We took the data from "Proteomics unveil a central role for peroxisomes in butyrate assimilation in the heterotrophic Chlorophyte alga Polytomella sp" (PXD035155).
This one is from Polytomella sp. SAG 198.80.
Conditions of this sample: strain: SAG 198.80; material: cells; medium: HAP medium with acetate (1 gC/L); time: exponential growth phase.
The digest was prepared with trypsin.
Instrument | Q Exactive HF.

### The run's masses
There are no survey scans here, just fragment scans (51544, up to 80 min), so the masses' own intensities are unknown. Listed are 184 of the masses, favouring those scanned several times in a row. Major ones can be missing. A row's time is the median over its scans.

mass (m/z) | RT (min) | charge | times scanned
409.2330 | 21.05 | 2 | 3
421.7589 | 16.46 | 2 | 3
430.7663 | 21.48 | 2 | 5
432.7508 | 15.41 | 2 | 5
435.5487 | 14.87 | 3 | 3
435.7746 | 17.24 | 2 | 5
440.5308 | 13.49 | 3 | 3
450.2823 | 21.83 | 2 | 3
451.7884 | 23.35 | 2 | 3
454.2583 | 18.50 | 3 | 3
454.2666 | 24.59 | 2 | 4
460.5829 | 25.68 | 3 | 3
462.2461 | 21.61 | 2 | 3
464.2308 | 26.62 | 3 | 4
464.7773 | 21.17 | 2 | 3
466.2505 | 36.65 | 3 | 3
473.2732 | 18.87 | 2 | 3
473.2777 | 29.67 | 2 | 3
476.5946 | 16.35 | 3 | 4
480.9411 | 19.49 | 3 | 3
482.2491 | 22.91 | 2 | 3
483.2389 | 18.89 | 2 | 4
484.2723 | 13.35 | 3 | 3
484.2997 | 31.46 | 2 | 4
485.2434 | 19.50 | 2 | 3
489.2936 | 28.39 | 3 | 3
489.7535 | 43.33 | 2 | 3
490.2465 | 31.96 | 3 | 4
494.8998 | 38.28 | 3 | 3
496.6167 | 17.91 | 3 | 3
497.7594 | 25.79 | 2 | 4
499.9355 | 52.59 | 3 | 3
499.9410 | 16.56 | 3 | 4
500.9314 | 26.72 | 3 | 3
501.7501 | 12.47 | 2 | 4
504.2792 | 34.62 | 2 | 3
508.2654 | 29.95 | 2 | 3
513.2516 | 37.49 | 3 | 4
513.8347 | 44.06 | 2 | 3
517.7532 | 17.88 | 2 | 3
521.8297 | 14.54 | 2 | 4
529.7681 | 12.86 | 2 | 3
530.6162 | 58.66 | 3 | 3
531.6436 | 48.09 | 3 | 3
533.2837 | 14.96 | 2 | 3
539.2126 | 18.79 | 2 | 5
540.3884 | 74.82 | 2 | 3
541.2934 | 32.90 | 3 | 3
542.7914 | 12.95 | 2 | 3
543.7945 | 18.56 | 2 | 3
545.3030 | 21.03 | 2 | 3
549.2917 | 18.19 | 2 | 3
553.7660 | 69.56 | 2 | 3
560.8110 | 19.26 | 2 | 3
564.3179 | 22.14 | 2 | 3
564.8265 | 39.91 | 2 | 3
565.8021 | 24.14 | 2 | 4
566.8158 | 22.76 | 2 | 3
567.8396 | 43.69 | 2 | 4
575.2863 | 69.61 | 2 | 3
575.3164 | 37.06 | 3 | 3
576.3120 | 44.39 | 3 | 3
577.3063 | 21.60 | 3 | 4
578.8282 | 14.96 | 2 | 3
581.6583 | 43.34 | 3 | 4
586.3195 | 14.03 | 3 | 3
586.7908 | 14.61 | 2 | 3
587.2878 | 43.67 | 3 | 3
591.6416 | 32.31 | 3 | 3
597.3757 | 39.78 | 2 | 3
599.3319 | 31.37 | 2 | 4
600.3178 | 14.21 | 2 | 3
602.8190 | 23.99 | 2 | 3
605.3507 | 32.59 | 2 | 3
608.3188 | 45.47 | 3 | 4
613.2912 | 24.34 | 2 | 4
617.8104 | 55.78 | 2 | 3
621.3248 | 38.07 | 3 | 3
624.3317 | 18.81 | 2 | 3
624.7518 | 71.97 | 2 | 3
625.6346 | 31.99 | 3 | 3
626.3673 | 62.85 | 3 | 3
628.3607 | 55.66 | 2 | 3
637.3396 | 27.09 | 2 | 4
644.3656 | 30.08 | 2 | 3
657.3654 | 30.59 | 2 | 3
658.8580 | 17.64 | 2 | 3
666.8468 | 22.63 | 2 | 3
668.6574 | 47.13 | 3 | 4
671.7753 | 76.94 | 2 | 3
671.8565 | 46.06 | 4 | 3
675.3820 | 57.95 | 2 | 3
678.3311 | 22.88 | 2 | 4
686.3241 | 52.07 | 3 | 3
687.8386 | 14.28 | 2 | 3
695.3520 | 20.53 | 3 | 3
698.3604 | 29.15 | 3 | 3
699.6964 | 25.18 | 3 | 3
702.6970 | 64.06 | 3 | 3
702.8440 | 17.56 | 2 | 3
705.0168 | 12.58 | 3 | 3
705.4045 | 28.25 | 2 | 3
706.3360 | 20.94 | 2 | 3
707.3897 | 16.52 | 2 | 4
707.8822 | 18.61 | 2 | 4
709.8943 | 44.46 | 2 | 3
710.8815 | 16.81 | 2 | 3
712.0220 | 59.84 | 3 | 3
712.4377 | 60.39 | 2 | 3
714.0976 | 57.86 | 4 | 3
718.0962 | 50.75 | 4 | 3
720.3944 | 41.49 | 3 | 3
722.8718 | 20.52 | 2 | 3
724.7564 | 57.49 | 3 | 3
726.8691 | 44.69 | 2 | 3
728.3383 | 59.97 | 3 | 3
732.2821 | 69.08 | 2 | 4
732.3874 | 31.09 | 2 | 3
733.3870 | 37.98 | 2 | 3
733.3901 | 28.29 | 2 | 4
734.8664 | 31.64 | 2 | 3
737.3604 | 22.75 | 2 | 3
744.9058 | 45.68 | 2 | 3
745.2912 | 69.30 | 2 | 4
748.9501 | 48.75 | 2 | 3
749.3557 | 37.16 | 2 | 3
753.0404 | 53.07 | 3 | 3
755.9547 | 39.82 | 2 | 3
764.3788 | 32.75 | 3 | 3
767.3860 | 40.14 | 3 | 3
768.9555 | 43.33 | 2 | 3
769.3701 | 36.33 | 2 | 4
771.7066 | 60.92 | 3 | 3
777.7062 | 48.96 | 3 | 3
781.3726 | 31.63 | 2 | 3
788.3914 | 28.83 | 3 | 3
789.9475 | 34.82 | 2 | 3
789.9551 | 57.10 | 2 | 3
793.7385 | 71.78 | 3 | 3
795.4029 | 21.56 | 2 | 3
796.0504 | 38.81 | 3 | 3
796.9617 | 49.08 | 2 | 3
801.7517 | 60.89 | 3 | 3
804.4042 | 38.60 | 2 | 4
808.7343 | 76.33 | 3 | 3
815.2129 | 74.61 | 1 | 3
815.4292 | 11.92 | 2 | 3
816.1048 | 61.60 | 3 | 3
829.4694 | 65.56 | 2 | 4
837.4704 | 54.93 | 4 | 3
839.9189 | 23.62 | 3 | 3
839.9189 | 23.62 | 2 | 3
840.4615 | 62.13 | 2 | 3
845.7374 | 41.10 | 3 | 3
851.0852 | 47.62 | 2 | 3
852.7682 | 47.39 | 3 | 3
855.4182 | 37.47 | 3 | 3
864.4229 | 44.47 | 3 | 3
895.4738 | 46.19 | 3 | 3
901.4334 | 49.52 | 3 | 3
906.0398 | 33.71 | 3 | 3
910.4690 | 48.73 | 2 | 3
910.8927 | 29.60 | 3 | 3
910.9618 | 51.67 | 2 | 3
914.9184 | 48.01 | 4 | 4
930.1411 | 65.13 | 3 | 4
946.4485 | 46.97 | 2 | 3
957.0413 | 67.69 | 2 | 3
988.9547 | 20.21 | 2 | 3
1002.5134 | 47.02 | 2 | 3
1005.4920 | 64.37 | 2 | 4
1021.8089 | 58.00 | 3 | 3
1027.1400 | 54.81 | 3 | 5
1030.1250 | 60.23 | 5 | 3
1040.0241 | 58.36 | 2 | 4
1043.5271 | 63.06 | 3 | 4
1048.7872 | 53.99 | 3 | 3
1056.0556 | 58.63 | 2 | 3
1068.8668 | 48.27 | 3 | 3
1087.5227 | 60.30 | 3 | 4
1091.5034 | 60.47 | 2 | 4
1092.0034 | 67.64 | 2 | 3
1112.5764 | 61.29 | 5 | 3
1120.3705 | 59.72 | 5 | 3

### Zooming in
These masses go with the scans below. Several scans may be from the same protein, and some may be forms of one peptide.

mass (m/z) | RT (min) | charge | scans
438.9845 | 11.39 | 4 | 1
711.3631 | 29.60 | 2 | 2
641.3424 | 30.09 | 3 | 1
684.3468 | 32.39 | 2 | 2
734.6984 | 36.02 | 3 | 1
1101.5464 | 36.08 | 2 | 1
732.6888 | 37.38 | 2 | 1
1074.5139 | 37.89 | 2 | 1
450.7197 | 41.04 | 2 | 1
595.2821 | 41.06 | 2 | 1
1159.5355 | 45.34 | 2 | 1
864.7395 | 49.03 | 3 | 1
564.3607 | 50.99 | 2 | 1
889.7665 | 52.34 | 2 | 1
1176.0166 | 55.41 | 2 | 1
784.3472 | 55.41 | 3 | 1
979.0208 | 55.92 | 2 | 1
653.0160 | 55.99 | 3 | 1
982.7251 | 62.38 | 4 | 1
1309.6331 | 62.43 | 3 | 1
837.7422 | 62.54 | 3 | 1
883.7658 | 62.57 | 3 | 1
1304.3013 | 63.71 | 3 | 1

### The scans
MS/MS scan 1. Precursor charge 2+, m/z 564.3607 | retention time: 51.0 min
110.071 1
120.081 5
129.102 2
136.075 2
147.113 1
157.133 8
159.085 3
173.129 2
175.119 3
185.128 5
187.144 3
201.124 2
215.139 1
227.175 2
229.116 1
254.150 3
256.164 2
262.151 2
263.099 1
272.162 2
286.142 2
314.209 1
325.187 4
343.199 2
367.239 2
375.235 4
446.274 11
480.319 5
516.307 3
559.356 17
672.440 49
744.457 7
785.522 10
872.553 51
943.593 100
Candidate: AIASILLAISR (99%)
Source protein: Uncharacterized protein (PPAR00522_LOCUS21450, A0A7S0VSX0, Polytomella parva)
Peak annotations:
* 157.133 = a2
* 173.129 = SI-CO internal
* 175.119 = y1
* 185.128 = b2
* 201.124 = SI internal
* 227.175 = IL internal
* 254.150 = IAS-H2O internal
* 256.164 = b3
* 262.151 = y2
* 272.162 = IAS internal
* 314.209 = SIL internal
* 325.187 = b4-H2O
* 343.199 = b4
* 375.235 = y3
* 446.274 = y4
* 559.356 = y5
* 672.440 = y6
* 785.522 = y7
* 872.553 = y8
* 943.593 = y9

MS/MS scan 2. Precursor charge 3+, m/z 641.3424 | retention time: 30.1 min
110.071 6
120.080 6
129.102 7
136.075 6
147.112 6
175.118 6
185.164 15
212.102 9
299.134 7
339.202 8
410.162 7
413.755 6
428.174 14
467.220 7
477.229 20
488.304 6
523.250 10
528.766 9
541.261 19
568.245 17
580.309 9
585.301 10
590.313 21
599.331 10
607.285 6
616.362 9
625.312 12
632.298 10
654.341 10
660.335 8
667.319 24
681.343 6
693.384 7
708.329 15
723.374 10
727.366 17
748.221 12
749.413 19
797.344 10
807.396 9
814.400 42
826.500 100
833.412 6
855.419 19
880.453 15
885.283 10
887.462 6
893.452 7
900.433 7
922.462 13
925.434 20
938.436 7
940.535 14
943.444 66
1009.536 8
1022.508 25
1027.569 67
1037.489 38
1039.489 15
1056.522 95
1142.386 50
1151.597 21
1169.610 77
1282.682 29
Candidate: IVPNSELLLESHINTDK (99%)
Source protein: Uncharacterized protein (PPAR00522_LOCUS21450, A0A7S0VSX0, Polytomella parva)
Peak annotations:
* 110.071 = immonium H
* 129.102 = y1-H2O
* 147.112 = y1
* 185.164 = a2
* 299.134 = PNS internal
* 428.174 = PNSE internal
* 467.220 = LESH internal
* 477.229 = y4
* 528.766 = y9^2+
* 541.261 = PNSEL internal
* 585.301 = y10^2+
* 590.313 = y5
* 654.341 = PNSELL internal
* 727.366 = y6
* 814.400 = y7
* 855.419 = y15^2+
* 925.434 = y8-H2O
* 943.444 = y8
* 1039.489 = y9-NH3
* 1056.522 = y9
* 1151.597 = y10-H2O
* 1169.610 = y10
* 1282.682 = y11

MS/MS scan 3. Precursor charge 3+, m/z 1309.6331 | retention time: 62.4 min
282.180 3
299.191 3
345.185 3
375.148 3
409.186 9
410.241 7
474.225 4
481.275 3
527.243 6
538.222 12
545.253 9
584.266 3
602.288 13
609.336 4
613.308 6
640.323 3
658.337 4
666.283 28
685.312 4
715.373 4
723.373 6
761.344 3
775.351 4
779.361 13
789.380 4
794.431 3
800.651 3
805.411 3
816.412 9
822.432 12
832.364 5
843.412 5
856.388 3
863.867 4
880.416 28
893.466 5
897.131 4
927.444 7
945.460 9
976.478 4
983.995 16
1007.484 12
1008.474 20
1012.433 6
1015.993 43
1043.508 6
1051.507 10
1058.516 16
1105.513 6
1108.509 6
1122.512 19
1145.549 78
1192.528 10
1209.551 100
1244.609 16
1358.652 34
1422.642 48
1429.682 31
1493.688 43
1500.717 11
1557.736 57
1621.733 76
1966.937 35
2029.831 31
Candidate: GISSEAISEAYSAFQQGVAPALQGAANVSNQTIQESM[+15.9949]R (90%)
Source protein: 2-oxoglutarate dehydrogenase, mitochondrial (PPAR00522_LOCUS21743, A0A7S0YTI5, Polytomella parva)
Peak annotations:
* 282.180 = PAL internal
* 345.185 = y3-CH4SO
* 375.148 = SSEA internal
* 409.186 = y3
* 474.225 = b5
* 527.243 = b6-H2O
* 538.222 = y4
* 545.253 = b6
* 602.288 = y5-CH4SO
* 640.323 = b7-H2O
* 658.337 = b7
* 666.283 = y5
* 715.373 = y6-CH4SO
* 761.344 = y6-H2O
* 779.361 = y6
* 816.412 = y7-CH4SO
* 856.388 = b9-H2O
* 880.416 = y7
* 927.444 = b10-H2O
* 945.460 = b10
* 983.995 = y19-CH4SO^2+
* 1007.484 = y19-NH3^2+
* 1008.474 = y8
* 1015.993 = y19^2+
* 1051.507 = y20^2+
* 1058.516 = y9-CH4SO
* 1108.509 = b11
* 1122.512 = y9
* 1145.549 = y10-CH4SO
* 1192.528 = y10-NH3
* 1209.551 = y10
* 1244.609 = y11-CH4SO
* 1358.652 = y12-CH4SO
* 1422.642 = y12
* 1493.688 = y13
* 1621.733 = y15

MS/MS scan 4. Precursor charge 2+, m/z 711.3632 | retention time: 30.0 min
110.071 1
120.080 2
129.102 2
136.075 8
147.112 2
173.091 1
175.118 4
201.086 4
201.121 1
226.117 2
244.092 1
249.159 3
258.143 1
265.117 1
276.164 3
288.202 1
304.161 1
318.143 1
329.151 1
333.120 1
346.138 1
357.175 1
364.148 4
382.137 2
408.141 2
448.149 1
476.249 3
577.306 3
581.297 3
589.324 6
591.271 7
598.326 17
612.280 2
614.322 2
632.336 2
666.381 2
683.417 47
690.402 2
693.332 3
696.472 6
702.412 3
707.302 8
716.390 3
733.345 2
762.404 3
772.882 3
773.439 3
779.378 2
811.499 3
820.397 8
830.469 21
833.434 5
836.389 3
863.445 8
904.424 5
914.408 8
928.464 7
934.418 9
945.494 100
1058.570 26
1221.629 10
Candidate: EAYIN[+0.9840]GAILAETR (99%)
Source protein: Uncharacterized protein (PPAR00522_LOCUS13961, A0A7S0YJ41, Polytomella parva)
Peak annotations:
* 136.075 = immonium Y
* 173.091 = a2
* 175.118 = y1
* 201.086 = b2
* 244.092 = N[+0.9840]GA internal
* 276.164 = y2
* 346.138 = b3-H2O
* 357.175 = IN[+0.9840]GA internal
* 364.148 = b3
* 476.249 = y4
* 589.324 = y5
* 702.412 = y6
* 773.439 = y7
* 830.469 = y8
* 928.464 = b9-H2O
* 945.494 = y9
* 1058.570 = y10
* 1221.629 = y11

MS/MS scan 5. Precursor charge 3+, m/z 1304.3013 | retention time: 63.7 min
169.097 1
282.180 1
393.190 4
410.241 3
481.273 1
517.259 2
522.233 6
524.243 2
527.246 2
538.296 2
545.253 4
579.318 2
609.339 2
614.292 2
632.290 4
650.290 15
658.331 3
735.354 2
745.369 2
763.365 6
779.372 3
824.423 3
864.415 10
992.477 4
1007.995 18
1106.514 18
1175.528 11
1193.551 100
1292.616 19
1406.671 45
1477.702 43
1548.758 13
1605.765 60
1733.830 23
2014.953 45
Relative to scan 3, the neutral mass is about 16.00 Da lighter. The peaks in common include that scan's b6 and b7. Shifted by that mass: scan 3's y3 to 393.190, y4 to 522.233, y5 to 650.290, y6 to 763.365, y7 to 864.415.
Candidate: GISSEAISEAYSAFQQGVAPALQGAANVSNQTIQESMR (90%)
Source protein: 2-oxoglutarate dehydrogenase, mitochondrial (PPAR00522_LOCUS21743, A0A7S0YTI5, Polytomella parva)
Peak annotations:
* 169.097 = AP internal
* 282.180 = PAL internal
* 393.190 = y3
* 410.241 = PALQ internal
* 517.259 = a6
* 522.233 = y4
* 527.246 = b6-H2O
* 538.296 = PALQGA internal
* 545.253 = b6
* 650.290 = y5
* 658.331 = b7
* 745.369 = b8
* 763.365 = y6
* 864.415 = y7
* 992.477 = y8
* 1007.995 = y19^2+
* 1106.514 = y9
* 1175.528 = y10-H2O
* 1193.551 = y10
* 1292.616 = y11
* 1406.671 = y12
* 1477.702 = y13
* 1548.758 = y14
* 1605.765 = y15
* 1733.830 = y16
* 2014.953 = y19

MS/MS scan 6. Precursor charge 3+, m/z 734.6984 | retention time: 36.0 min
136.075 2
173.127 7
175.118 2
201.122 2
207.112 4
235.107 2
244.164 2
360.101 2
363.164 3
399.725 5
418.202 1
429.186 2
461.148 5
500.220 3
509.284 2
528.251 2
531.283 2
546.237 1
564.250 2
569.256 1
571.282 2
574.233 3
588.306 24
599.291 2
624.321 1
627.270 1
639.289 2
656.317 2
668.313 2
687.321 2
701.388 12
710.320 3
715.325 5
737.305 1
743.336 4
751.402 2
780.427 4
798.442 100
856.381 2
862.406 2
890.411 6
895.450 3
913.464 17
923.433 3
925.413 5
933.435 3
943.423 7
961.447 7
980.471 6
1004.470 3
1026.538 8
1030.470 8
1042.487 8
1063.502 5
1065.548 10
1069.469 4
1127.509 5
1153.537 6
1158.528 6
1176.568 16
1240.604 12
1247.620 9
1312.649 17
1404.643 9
Candidate: AYQVSGHFASQLDPLGLQDR (99%)
Source protein: 2-oxoglutarate dehydrogenase, mitochondrial (PPAR00522_LOCUS21743, A0A7S0YTI5, Polytomella parva)
Peak annotations:
* 136.075 = immonium Y
* 175.118 = y1
* 207.112 = a2
* 235.107 = b2
* 363.164 = b3
* 399.725 = y7^2+
* 418.202 = y3
* 429.186 = SGHF internal
* 531.283 = y4
* 571.282 = y5-NH3
* 588.306 = y5
* 701.388 = y6
* 743.336 = b7
* 780.427 = y7-H2O
* 798.442 = y7
* 890.411 = b8
* 895.450 = y8-H2O
* 913.464 = y8
* 961.447 = b9
* 1030.470 = b10-H2O
* 1158.528 = b11-H2O
* 1404.643 = b13

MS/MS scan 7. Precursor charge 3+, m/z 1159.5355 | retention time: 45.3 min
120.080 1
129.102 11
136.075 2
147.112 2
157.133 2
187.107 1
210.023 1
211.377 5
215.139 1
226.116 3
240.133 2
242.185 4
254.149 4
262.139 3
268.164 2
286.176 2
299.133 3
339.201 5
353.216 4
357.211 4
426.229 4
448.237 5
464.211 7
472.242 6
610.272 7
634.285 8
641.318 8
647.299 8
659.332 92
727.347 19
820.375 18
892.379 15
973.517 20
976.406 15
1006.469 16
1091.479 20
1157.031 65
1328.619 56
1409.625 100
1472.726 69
Candidate: LKDSFNDGTSVN[+0.9840]YLEELEEAYRQDPNSVDK (35%); alternatively LKDSFNDGTSVNYLEELEEAYRQ[+0.9840]DPNSVDK (20%); alternatively LKDSFN[+0.9840]DGTSVNYLEELEEAYRQDPNSVDK (15%); alternatively LKDSFNDGTSVNYLEELEEAYRQDPNSVDK via the M+1 peak (15%)
Source protein: 2-oxoglutarate dehydrogenase, mitochondrial (PPAR00522_LOCUS21743, A0A7S0YTI5, Polytomella parva)
Peak annotations (top candidate):
* 120.080 = immonium F
* 129.102 = y1-H2O
* 136.075 = immonium Y
* 147.112 = y1
* 187.107 = SV internal
* 242.185 = b2
* 262.139 = y2
* 299.133 = PNS internal
* 339.201 = b3-H2O
* 357.211 = b3
* 426.229 = b4-H2O
* 448.237 = y4
* 641.318 = y6-H2O
* 659.332 = y6
* 820.375 = b7
* 1157.031 = y19^2+
* 1409.625 = b24^2+

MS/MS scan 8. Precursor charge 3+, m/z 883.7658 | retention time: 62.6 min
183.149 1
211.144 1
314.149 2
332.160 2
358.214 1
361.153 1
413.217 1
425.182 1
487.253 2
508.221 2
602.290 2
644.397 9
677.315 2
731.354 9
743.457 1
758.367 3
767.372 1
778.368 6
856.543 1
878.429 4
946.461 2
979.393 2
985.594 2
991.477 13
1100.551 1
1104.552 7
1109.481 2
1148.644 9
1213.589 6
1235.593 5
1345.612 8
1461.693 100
Candidate: VGDPLFEPFSVPEMINVTHAYMR (90%)
Source protein: Uncharacterized protein (PPAR00522_LOCUS21450, A0A7S0VSX0, Polytomella parva)
Peak annotations:
* 183.149 = PL-CO internal
* 211.144 = PL internal
* 314.149 = PFS-H2O internal
* 332.160 = PFS internal
* 358.214 = PLF internal
* 487.253 = PLFE internal
* 677.315 = y5
* 731.354 = y12^2+
* 758.367 = b7
* 778.368 = y6
* 946.461 = y16^2+
* 991.477 = y8
* 1104.552 = y9
* 1235.593 = y10
* 1461.693 = y12

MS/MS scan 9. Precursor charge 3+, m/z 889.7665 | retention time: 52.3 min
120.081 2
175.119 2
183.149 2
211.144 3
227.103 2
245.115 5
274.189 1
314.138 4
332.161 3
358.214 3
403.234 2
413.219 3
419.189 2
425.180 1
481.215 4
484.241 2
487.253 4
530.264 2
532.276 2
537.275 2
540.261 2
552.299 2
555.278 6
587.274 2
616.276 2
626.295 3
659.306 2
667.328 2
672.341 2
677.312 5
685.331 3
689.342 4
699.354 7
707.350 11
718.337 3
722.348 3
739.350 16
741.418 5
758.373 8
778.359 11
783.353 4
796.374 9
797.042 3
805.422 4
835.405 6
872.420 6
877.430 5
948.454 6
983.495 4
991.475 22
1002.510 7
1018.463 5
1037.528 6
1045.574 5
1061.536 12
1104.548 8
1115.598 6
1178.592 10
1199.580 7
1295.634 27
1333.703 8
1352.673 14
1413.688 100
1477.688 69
Candidate: VGDPLFEPFSVPEM[+15.9949]INVTHAYMR via the M+2 peak (99%)
Source protein: Uncharacterized protein (PPAR00522_LOCUS21450, A0A7S0VSX0, Polytomella parva)
Peak annotations:
* 120.081 = immonium F
* 175.119 = y1
* 332.161 = PFS internal
* 358.214 = PLF internal
* 487.253 = PLFE internal
* 540.261 = y4
* 626.295 = y10^2+
* 677.312 = y5
* 707.350 = y12-CH4SO^2+
* 739.350 = y12^2+
* 758.373 = b7
* 778.359 = y6
* 877.430 = y7
* 991.475 = y8
* 1002.510 = b9
* 1104.548 = y9
* 1413.688 = y12-CH4SO
* 1477.688 = y12

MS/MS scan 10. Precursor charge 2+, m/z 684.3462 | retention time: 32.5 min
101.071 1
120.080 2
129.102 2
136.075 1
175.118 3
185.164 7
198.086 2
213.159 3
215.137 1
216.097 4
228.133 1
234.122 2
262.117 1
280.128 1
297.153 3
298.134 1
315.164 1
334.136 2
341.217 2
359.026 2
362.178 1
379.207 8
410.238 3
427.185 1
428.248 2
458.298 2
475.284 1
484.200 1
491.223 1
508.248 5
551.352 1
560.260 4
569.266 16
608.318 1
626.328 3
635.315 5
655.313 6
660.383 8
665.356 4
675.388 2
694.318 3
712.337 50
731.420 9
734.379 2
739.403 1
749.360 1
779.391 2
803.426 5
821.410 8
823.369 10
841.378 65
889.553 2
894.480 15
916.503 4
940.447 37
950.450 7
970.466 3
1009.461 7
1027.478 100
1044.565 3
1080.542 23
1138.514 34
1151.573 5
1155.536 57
Candidate: LVQSVEGFEGFR (99%)
Source protein: Uncharacterized protein (PPAR00522_LOCUS21450, A0A7S0VSX0, Polytomella parva)
Peak annotations:
* 101.071 = immonium Q
* 120.080 = immonium F
* 175.118 = y1
* 185.164 = a2
* 198.086 = QS-H2O internal
* 213.159 = b2
* 216.097 = QS internal
* 228.133 = VQ internal
* 297.153 = VQS-H2O internal
* 315.164 = VQS internal
* 334.136 = EGF internal
* 341.217 = b3
* 362.178 = y3-NH3
* 379.207 = y3
* 410.238 = b4-H2O
* 428.248 = b4
* 491.223 = y4-NH3
* 508.248 = y4
* 569.266 = y10-H2O^2+
* 655.313 = y5
* 712.337 = y6
* 823.369 = y7-H2O
* 841.378 = y7
* 940.447 = y8
* 1009.461 = y9-H2O
* 1027.478 = y9
* 1138.514 = y10-NH3
* 1155.536 = y10

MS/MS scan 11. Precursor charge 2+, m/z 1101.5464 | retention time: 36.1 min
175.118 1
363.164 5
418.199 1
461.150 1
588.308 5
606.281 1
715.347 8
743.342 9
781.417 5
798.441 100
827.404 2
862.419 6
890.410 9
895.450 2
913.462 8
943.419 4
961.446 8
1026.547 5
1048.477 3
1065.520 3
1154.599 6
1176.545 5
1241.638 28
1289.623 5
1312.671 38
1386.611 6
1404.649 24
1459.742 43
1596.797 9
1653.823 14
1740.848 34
Same neutral mass as scan 6, at another charge and at about the same time. Recurring here: that scan's b8, b9, b13, y1, y3, y5, y7 and y8.
Candidate: AYQVSGHFASQLDPLGLQDR (99%)
Source protein: 2-oxoglutarate dehydrogenase, mitochondrial (PPAR00522_LOCUS21743, A0A7S0YTI5, Polytomella parva)
Peak annotations:
* 175.118 = y1
* 363.164 = b3
* 418.199 = y3
* 588.308 = y5
* 606.281 = b6
* 715.347 = a7
* 743.342 = b7
* 781.417 = y7-NH3
* 798.441 = y7
* 827.404 = b16-H2O^2+
* 862.419 = y16-NH3^2+
* 890.410 = b8
* 895.450 = y8-H2O
* 913.462 = y8
* 943.419 = b9-H2O
* 961.446 = b9
* 1026.547 = y9
* 1048.477 = b10
* 1154.599 = y10
* 1176.545 = b11
* 1241.638 = y11
* 1289.623 = b12
* 1312.671 = y12
* 1386.611 = b13-H2O
* 1404.649 = b13
* 1459.742 = y13
* 1596.797 = y14
* 1653.823 = y15
* 1740.848 = y16

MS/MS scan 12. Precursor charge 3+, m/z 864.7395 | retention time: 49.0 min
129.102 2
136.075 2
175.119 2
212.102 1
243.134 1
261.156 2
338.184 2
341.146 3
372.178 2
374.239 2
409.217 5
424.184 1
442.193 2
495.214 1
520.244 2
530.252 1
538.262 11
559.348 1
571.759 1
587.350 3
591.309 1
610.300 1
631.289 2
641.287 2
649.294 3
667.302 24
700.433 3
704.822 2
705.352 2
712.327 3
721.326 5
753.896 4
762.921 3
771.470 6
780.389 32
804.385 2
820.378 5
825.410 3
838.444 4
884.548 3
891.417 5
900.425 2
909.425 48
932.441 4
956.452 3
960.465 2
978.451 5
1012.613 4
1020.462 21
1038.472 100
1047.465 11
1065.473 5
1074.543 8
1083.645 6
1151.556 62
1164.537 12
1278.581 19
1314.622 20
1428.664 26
Candidate: LKDSFNDGTSVNYLEELEEAYR (99%)
Source protein: 2-oxoglutarate dehydrogenase, mitochondrial (PPAR00522_LOCUS21743, A0A7S0YTI5, Polytomella parva)
Peak annotations:
* 136.075 = immonium Y
* 175.119 = y1
* 243.134 = LE internal
* 338.184 = y2
* 372.178 = LEE internal
* 409.217 = y3
* 520.244 = y4-H2O
* 538.262 = y4
* 591.309 = b5
* 631.289 = b12-NH3^2+
* 649.294 = y5-H2O
* 667.302 = y5
* 705.352 = b6
* 712.327 = b13-H2O^2+
* 721.326 = b13^2+
* 780.389 = y6
* 820.378 = b7
* 891.417 = y7-H2O
* 909.425 = y7
* 978.451 = b9
* 1020.462 = y8-H2O
* 1038.472 = y8
* 1047.465 = b10-H2O
* 1065.473 = b10
* 1151.556 = y9
* 1164.537 = b11
* 1278.581 = b12
* 1314.622 = y10
* 1428.664 = y11

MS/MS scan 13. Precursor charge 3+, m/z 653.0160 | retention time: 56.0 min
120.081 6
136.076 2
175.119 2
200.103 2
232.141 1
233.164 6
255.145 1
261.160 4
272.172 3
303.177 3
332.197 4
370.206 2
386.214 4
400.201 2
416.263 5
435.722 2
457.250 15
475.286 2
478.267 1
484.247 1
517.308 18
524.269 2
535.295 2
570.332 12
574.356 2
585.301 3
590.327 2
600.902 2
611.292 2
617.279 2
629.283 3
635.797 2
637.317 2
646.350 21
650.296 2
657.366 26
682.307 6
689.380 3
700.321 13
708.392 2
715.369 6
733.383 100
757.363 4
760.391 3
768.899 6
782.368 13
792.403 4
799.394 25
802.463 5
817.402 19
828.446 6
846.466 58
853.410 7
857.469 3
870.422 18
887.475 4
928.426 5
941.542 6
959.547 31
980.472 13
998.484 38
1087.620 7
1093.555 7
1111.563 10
Candidate: AGIQNTDVAQLLSETIAGR (99%)
Source protein: Uncharacterized protein (PPAR00522_LOCUS21450, A0A7S0VSX0, Polytomella parva)
Peak annotations:
* 175.119 = y1
* 200.103 = AQ internal
* 232.141 = y2
* 303.177 = y3
* 370.206 = b4
* 416.263 = y4
* 484.247 = b5
* 517.308 = y5
* 535.295 = y10-H2O^2+
* 585.301 = b6
* 646.350 = y6
* 682.307 = b7-H2O
* 700.321 = b7
* 715.369 = y7-H2O
* 733.383 = y7
* 782.368 = b8-NH3
* 799.394 = b8
* 828.446 = y8-H2O
* 846.466 = y8
* 853.410 = b9-NH3
* 870.422 = b9
* 941.542 = y9-H2O
* 959.547 = y9
* 980.472 = b10-H2O
* 998.484 = b10
* 1087.620 = y10
* 1093.555 = b11-H2O
* 1111.563 = b11

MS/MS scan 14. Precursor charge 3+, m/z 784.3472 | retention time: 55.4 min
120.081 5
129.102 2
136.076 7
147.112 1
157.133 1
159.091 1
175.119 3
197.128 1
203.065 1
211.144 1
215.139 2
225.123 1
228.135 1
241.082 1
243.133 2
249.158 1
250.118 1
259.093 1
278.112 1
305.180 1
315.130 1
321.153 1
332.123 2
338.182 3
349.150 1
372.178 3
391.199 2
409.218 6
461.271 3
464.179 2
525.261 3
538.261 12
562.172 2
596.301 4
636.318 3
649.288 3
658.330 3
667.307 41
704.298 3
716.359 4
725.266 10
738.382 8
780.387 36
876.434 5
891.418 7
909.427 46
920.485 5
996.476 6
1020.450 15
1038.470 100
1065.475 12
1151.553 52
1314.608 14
Relative to scan 12, the neutral mass is about 241.18 Da lighter. The peaks in common include that scan's y3, y4, y5, y6, y7, y8, y9 and y10. Shifted by that mass: scan 12's b6 to 464.179 (b4 here).
Candidate: DSFNDGTSVNYLEELEEAYR (99%)
Source protein: 2-oxoglutarate dehydrogenase, mitochondrial (PPAR00522_LOCUS21743, A0A7S0YTI5, Polytomella parva)
Peak annotations:
* 120.081 = immonium F
* 136.076 = immonium Y
* 175.119 = y1
* 203.065 = b2
* 215.139 = LE-CO internal
* 225.123 = LE-H2O internal
* 241.082 = EE-H2O internal
* 243.133 = LE internal
* 250.118 = NY-CO internal
* 259.093 = EE internal
* 278.112 = NY internal
* 321.153 = y2-NH3
* 332.123 = b3-H2O
* 338.182 = y2
* 349.150 = SFN internal
* 372.178 = LEE internal
* 391.199 = NYL internal
* 409.218 = y3
* 464.179 = b4
* 538.261 = y4
* 562.172 = b5-NH3
* 649.288 = y5-H2O
* 667.307 = y5
* 780.387 = y6
* 891.418 = y7-H2O
* 909.427 = y7
* 1020.450 = y8-H2O
* 1038.470 = y8
* 1151.553 = y9
* 1314.608 = y10

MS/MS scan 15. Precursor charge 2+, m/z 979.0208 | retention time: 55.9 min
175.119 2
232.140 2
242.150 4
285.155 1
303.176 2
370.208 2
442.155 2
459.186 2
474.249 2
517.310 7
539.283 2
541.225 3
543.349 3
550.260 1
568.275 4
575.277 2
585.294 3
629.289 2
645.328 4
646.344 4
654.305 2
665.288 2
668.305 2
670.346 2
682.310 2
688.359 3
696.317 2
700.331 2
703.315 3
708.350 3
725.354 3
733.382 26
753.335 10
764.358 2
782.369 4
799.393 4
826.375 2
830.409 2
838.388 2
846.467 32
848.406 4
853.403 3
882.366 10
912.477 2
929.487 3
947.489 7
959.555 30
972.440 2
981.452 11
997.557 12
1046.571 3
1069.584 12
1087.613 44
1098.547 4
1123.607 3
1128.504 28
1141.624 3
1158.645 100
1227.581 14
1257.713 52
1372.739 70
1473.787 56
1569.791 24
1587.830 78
The same neutral mass as scan 13, in a different charge state and at about the same time. Recurring here: that scan's y1, y2, y3, y5, y7, y8, y9 and y10.
Candidate: AGIQNTDVAQLLSETIAGR (99%)
Source protein: Uncharacterized protein (PPAR00522_LOCUS21450, A0A7S0VSX0, Polytomella parva)
Peak annotations:
* 175.119 = y1
* 232.140 = y2
* 242.150 = b3
* 303.176 = y3
* 370.208 = b4
* 459.186 = QNTD internal
* 517.310 = y5
* 568.275 = b6-NH3
* 585.294 = b6
* 682.310 = b7-H2O
* 700.331 = b7
* 733.382 = y7
* 782.369 = b8-NH3
* 799.393 = b8
* 846.467 = y8
* 853.403 = b9-NH3
* 959.555 = y9
* 981.452 = b10-NH3
* 1087.613 = y10
* 1141.624 = y11-NH3
* 1158.645 = y11
* 1257.713 = y12
* 1372.739 = y13
* 1473.787 = y14
* 1587.830 = y15

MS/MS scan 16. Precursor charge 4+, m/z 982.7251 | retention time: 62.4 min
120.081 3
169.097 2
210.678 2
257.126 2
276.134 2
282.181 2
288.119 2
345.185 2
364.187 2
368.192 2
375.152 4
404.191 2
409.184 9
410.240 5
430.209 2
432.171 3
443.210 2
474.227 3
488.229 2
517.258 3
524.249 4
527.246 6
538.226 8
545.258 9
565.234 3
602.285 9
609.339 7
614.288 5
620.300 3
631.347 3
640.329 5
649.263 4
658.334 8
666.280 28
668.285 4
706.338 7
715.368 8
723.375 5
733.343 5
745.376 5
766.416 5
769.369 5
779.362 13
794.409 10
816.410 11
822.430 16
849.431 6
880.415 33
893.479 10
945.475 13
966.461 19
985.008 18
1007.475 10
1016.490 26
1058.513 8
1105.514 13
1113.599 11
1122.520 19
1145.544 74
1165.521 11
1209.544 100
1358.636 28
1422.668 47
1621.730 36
Candidate: GISSEAISEAYSAFQQGVAPALQGAANVSNQTIQESM[+15.9949]R via the M+1 peak (40%); alternatively GISSEAISEAYSAFQQGVAPALQ[+0.9840]GAANVSNQTIQESM[+15.9949]R (30%); alternatively GISSEAISEAYSAFQQGVAPALQGAAN[+0.9840]VSNQTIQESM[+15.9949]R (15%)
The 1 Da shift has two readings: isotope or deamidation.
Source protein: 2-oxoglutarate dehydrogenase, mitochondrial (PPAR00522_LOCUS21743, A0A7S0YTI5, Polytomella parva)
Peak annotations (top candidate):
* 120.081 = immonium F
* 169.097 = AP internal
* 276.134 = FQ internal
* 282.181 = PAL internal
* 288.119 = SEA internal
* 345.185 = y3-CH4SO
* 375.152 = SSEA internal
* 404.191 = FQQ internal
* 409.184 = y3
* 410.240 = PALQ internal
* 474.227 = b5
* 517.258 = a6
* 527.246 = b6-H2O
* 538.226 = y4
* 545.258 = b6
* 602.285 = y5-CH4SO
* 640.329 = b7-H2O
* 649.263 = y5-NH3
* 658.334 = b7
* 666.280 = y5
* 715.368 = y6-CH4SO
* 745.376 = b8
* 779.362 = y6
* 880.415 = y7
* 1007.475 = y19-NH3^2+
* 1058.513 = y9-CH4SO
* 1105.514 = y9-NH3
* 1122.520 = y9
* 1145.544 = y10-CH4SO
* 1209.544 = y10
* 1422.668 = y12
* 1621.730 = y15

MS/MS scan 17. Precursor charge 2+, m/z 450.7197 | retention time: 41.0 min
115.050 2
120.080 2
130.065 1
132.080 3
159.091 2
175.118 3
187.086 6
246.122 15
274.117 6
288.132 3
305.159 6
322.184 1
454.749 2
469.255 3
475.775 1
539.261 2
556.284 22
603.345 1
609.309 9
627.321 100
Candidate: SWASFFR (99%)
Source protein: 2-oxoglutarate dehydrogenase, mitochondrial (PPAR00522_LOCUS21743, A0A7S0YTI5, Polytomella parva)
Peak annotations:
* 120.080 = immonium F
* 159.091 = immonium W
* 175.118 = y1
* 246.122 = a2
* 274.117 = b2
* 305.159 = y2-NH3
* 322.184 = y2
* 469.255 = y3
* 539.261 = y4-NH3
* 556.284 = y4
* 609.309 = y5-H2O
* 627.321 = y5

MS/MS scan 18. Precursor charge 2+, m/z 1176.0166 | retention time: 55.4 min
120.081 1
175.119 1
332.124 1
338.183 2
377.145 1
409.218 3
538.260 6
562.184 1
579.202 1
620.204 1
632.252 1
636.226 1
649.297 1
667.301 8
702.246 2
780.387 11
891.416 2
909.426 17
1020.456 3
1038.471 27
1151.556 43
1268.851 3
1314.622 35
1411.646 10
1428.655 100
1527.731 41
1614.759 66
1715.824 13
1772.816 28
The same neutral mass as scan 14, in a different charge state and at about the same time. Shared peaks include that scan's y3, y4, y5, y6, y7, y8, y9 and y10.
Candidate: DSFNDGTSVNYLEELEEAYR (99%)
Source protein: 2-oxoglutarate dehydrogenase, mitochondrial (PPAR00522_LOCUS21743, A0A7S0YTI5, Polytomella parva)
Peak annotations:
* 120.081 = immonium F
* 175.119 = y1
* 332.124 = b3-H2O
* 338.183 = y2
* 377.145 = FND internal
* 409.218 = y3
* 538.260 = y4
* 562.184 = b5-NH3
* 579.202 = b5
* 636.226 = b6
* 649.297 = y5-H2O
* 667.301 = y5
* 780.387 = y6
* 891.416 = y7-H2O
* 909.426 = y7
* 1020.456 = y8-H2O
* 1038.471 = y8
* 1151.556 = y9
* 1314.622 = y10
* 1411.646 = y11-NH3
* 1428.655 = y11
* 1527.731 = y12
* 1614.759 = y13
* 1715.824 = y14
* 1772.816 = y15

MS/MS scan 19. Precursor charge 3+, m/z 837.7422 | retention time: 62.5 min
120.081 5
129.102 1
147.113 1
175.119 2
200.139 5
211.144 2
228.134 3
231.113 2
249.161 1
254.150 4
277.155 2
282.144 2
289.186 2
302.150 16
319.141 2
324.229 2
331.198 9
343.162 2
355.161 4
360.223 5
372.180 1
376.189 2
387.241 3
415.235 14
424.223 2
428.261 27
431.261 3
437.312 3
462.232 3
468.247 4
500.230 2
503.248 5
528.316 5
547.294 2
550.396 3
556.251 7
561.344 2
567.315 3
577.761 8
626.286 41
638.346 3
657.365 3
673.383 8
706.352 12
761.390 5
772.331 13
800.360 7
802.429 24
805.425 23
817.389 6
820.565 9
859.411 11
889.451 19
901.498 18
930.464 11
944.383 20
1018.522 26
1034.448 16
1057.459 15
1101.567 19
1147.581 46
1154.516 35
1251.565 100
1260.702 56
Candidate: ATVAGFENEDFVEAEVEELAAAAK via the M+1 peak (90%)
Source protein: Uncharacterized protein (PPAR00522_LOCUS13961, A0A7S0YJ41, Polytomella parva)
Peak annotations:
* 120.081 = immonium F
* 129.102 = y1-H2O
* 147.113 = y1
* 200.139 = y2-H2O
* 254.150 = b3-H2O
* 289.186 = y3
* 360.223 = y4
* 431.261 = y5
* 673.383 = y7
* 802.429 = y8
* 901.498 = y9
* 1034.448 = b10
* 1101.567 = y11

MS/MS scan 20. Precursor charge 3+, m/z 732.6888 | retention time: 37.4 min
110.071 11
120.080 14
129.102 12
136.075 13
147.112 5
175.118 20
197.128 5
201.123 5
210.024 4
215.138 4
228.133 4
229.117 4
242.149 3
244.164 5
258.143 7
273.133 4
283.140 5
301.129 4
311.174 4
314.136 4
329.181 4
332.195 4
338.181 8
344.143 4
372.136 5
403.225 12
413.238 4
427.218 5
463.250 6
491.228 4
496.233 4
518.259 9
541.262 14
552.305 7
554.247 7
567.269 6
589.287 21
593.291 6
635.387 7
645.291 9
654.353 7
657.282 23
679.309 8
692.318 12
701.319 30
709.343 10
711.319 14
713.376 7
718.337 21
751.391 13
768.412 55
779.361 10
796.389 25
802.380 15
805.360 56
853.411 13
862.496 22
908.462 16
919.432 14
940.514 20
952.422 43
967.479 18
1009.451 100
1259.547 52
Candidate: KVPSELNPASYGFSEADLDR via the M+1 peak (99%)
Source protein: 2-oxoglutarate dehydrogenase, mitochondrial (PPAR00522_LOCUS21743, A0A7S0YTI5, Polytomella parva)
Peak annotations:
* 120.080 = immonium F
* 136.075 = immonium Y
* 175.118 = y1
* 197.128 = VP internal
* 201.123 = DL-CO internal
* 228.133 = LN internal
* 229.117 = DL internal
* 283.140 = NPA internal
* 344.143 = DLD internal
* 403.225 = y3
* 427.218 = PSEL internal
* 496.233 = y9-H2O^2+
* 518.259 = y4
* 589.287 = y5
* 657.282 = y12-NH3^2+
* 701.319 = y6-NH3
* 718.337 = y6
* 751.391 = b7-NH3
* 768.412 = b7
* 805.360 = y7
* 952.422 = y8
* 1009.451 = y9
* 1259.547 = y11

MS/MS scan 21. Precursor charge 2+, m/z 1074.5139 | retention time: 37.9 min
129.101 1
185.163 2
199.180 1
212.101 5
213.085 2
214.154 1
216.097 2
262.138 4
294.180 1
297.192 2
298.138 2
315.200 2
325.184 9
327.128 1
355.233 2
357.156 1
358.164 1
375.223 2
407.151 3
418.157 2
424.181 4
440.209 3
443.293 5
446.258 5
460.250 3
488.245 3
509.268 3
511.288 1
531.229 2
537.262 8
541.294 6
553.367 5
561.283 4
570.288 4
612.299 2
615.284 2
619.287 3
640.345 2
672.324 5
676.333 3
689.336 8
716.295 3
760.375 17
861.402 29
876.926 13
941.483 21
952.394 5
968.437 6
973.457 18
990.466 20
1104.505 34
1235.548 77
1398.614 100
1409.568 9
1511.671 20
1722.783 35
Candidate: VLPDPNLYMNETAQDAIDK via the M+1 peak (90%); alternatively VLPDPN[+0.9840]LYMNETAQDAIDK (10%)
The 1 Da shift has two readings: isotope or deamidation.
Source protein: Uncharacterized protein (PPAR00522_LOCUS21450, A0A7S0VSX0, Polytomella parva)
Peak annotations (top candidate):
* 129.101 = y1-H2O
* 185.163 = a2
* 212.101 = PN internal
* 213.085 = PD internal
* 262.138 = y2
* 325.184 = PNL internal
* 327.128 = DPN internal
* 375.223 = y3
* 424.181 = PDPN internal
* 440.209 = DPNL internal
* 446.258 = y4
* 488.245 = PNLY internal
* 537.262 = PDPNL internal
* 561.283 = y5
* 619.287 = PNLYM internal
* 672.324 = y6-NH3
* 689.336 = y6
* 760.375 = y7
* 990.466 = y9
* 1104.505 = y10
* 1235.548 = y11
* 1398.614 = y12
* 1722.783 = y15

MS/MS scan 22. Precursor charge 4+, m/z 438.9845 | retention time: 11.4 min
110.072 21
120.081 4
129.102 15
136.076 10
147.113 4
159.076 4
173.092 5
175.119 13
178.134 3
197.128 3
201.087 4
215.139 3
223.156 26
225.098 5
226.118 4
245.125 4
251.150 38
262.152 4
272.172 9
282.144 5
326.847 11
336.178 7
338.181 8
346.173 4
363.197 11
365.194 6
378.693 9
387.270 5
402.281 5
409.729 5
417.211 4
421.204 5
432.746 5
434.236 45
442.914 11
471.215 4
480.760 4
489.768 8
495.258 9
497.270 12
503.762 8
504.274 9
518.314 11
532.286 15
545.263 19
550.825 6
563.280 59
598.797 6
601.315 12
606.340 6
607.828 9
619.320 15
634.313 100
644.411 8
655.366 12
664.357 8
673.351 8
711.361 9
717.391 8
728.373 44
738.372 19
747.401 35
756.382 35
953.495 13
Candidate: HLPPSHLSHLAEATSR (98%)
Source protein: Uncharacterized protein (PPAR00522_LOCUS21450, A0A7S0VSX0, Polytomella parva)
Peak annotations:
* 110.072 = immonium H
* 173.092 = AT internal
* 175.119 = y1
* 201.087 = AE internal
* 223.156 = a2
* 225.098 = SH internal
* 245.125 = y2-NH3
* 251.150 = b2
* 262.152 = y2
* 282.144 = y5^2+
* 336.178 = b9^3+
* 338.181 = SHL internal
* 346.173 = y3-NH3
* 363.197 = y3
* 365.194 = y7-H2O^2+
* 417.211 = y4-NH3
* 434.236 = y4
* 503.762 = b9^2+
* 532.286 = b5
* 545.263 = y5-H2O
* 563.280 = y5
* 619.320 = PPSHLS internal
* 634.313 = y6
* 747.401 = y7
* 953.495 = y9-H2O

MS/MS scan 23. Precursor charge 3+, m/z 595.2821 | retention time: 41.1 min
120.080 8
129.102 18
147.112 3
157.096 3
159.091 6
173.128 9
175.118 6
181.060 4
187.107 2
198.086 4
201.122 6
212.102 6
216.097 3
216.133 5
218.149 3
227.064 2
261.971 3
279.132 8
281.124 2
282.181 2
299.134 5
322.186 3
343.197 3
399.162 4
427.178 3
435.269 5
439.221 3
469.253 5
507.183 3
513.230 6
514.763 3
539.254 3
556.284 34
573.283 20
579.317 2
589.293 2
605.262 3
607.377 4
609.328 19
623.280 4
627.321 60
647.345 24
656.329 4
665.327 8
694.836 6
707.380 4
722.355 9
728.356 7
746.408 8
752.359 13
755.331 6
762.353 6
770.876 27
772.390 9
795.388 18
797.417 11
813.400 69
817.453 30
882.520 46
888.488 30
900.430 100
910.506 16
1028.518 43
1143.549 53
Relative to scan 17, the neutral mass is about 883.40 Da heavier. Recurring here: scan 17's y1, y2, y3, y4 and y5.
Candidate: QDPNSVDKSWASFFR (99%)
Source protein: 2-oxoglutarate dehydrogenase, mitochondrial (PPAR00522_LOCUS21743, A0A7S0YTI5, Polytomella parva)
Peak annotations:
* 120.080 = immonium F
* 159.091 = immonium W
* 175.118 = y1
* 187.107 = SV internal
* 212.102 = PN internal
* 216.097 = a2
* 216.133 = KS internal
* 227.064 = b2-NH3
* 281.124 = PNS-H2O internal
* 299.134 = PNS internal
* 322.186 = y2
* 343.197 = VDK internal
* 469.253 = y3
* 513.230 = PNSVD internal
* 514.763 = y8^2+
* 539.254 = y4-NH3
* 556.284 = y4
* 623.280 = b6-H2O
* 627.321 = y5
* 656.329 = y11-H2O^2+
* 665.327 = y11^2+
* 722.355 = y12^2+
* 770.876 = y13^2+
* 795.388 = y6-H2O
* 813.400 = y6
* 900.430 = y7
* 1028.518 = y8
* 1143.549 = y9

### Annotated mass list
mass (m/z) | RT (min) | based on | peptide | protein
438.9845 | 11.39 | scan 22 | HLPPSHLSHLAEATSR | Uncharacterized protein (A0A7S0VSX0)
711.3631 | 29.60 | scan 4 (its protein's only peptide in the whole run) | EAYIN[+0.9840]GAILAETR | Uncharacterized protein (A0A7S0YJ41) (rests on one peptide)
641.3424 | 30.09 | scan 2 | IVPNSELLLESHINTDK | Uncharacterized protein (A0A7S0VSX0)
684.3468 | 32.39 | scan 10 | LVQSVEGFEGFR | Uncharacterized protein (A0A7S0VSX0)
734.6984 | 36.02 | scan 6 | AYQVSGHFASQLDPLGLQDR | 2-oxoglutarate dehydrogenase, mitochondrial (A0A7S0YTI5)
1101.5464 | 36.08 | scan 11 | AYQVSGHFASQLDPLGLQDR | 2-oxoglutarate dehydrogenase, mitochondrial (A0A7S0YTI5)
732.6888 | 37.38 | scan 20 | KVPSELNPASYGFSEADLDR via the M+1 peak | 2-oxoglutarate dehydrogenase, mitochondrial (A0A7S0YTI5)
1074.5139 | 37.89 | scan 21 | VLPDPNLYMNETAQDAIDK via the M+1 peak | Uncharacterized protein (A0A7S0VSX0)
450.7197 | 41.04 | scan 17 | SWASFFR | 2-oxoglutarate dehydrogenase, mitochondrial (A0A7S0YTI5)
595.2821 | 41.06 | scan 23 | QDPNSVDKSWASFFR | 2-oxoglutarate dehydrogenase, mitochondrial (A0A7S0YTI5)
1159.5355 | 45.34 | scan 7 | LKDSFNDGTSVN[+0.9840]YLEELEEAYRQDPNSVDK (modification uncertain) | 2-oxoglutarate dehydrogenase, mitochondrial (A0A7S0YTI5)
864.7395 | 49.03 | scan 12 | LKDSFNDGTSVNYLEELEEAYR | 2-oxoglutarate dehydrogenase, mitochondrial (A0A7S0YTI5)
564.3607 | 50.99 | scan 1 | AIASILLAISR | Uncharacterized protein (A0A7S0VSX0)
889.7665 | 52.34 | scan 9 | VGDPLFEPFSVPEM[+15.9949]INVTHAYMR via the M+2 peak | Uncharacterized protein (A0A7S0VSX0)
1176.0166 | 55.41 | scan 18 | DSFNDGTSVNYLEELEEAYR | 2-oxoglutarate dehydrogenase, mitochondrial (A0A7S0YTI5)
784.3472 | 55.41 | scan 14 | DSFNDGTSVNYLEELEEAYR | 2-oxoglutarate dehydrogenase, mitochondrial (A0A7S0YTI5)
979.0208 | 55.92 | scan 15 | AGIQNTDVAQLLSETIAGR | Uncharacterized protein (A0A7S0VSX0)
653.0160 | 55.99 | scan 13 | AGIQNTDVAQLLSETIAGR | Uncharacterized protein (A0A7S0VSX0)
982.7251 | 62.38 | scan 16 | GISSEAISEAYSAFQQGVAPALQGAANVSNQTIQESM[+15.9949]R via the M+1 peak (uncertain) | 2-oxoglutarate dehydrogenase, mitochondrial (A0A7S0YTI5)
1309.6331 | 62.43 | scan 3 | GISSEAISEAYSAFQQGVAPALQGAANVSNQTIQESM[+15.9949]R | 2-oxoglutarate dehydrogenase, mitochondrial (A0A7S0YTI5)
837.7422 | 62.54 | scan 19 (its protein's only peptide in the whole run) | ATVAGFENEDFVEAEVEELAAAAK via the M+1 peak | Uncharacterized protein (A0A7S0YJ41) (rests on one peptide)
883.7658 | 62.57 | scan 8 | VGDPLFEPFSVPEMINVTHAYMR | Uncharacterized protein (A0A7S0VSX0)
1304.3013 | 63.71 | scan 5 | GISSEAISEAYSAFQQGVAPALQGAANVSNQTIQESMR | 2-oxoglutarate dehydrogenase, mitochondrial (A0A7S0YTI5)

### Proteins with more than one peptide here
- Scans 1, 2, 8, 9, 10, 13, 15, 21 and 22: 7 peptides of Uncharacterized protein (PPAR00522_LOCUS21450, A0A7S0VSX0, Polytomella parva). These scans cover residues 162-178, 212-241, 252-267, 323-364 and 376-387 of its 418 residues.
- Scans 3, 5, 6, 7, 11, 12, 14, 16, 17, 18, 20 and 23: 8 peptides of 2-oxoglutarate dehydrogenase, mitochondrial (PPAR00522_LOCUS21743, A0A7S0YTI5, Polytomella parva). These scans cover residues 40-76, 81-118 and 125-164 of its 1027 residues.
- Scans 4 and 19: 2 peptides of Uncharacterized protein (PPAR00522_LOCUS13961, A0A7S0YJ41, Polytomella parva). These scans cover residues 288-300 and 310-333 of its 397 residues.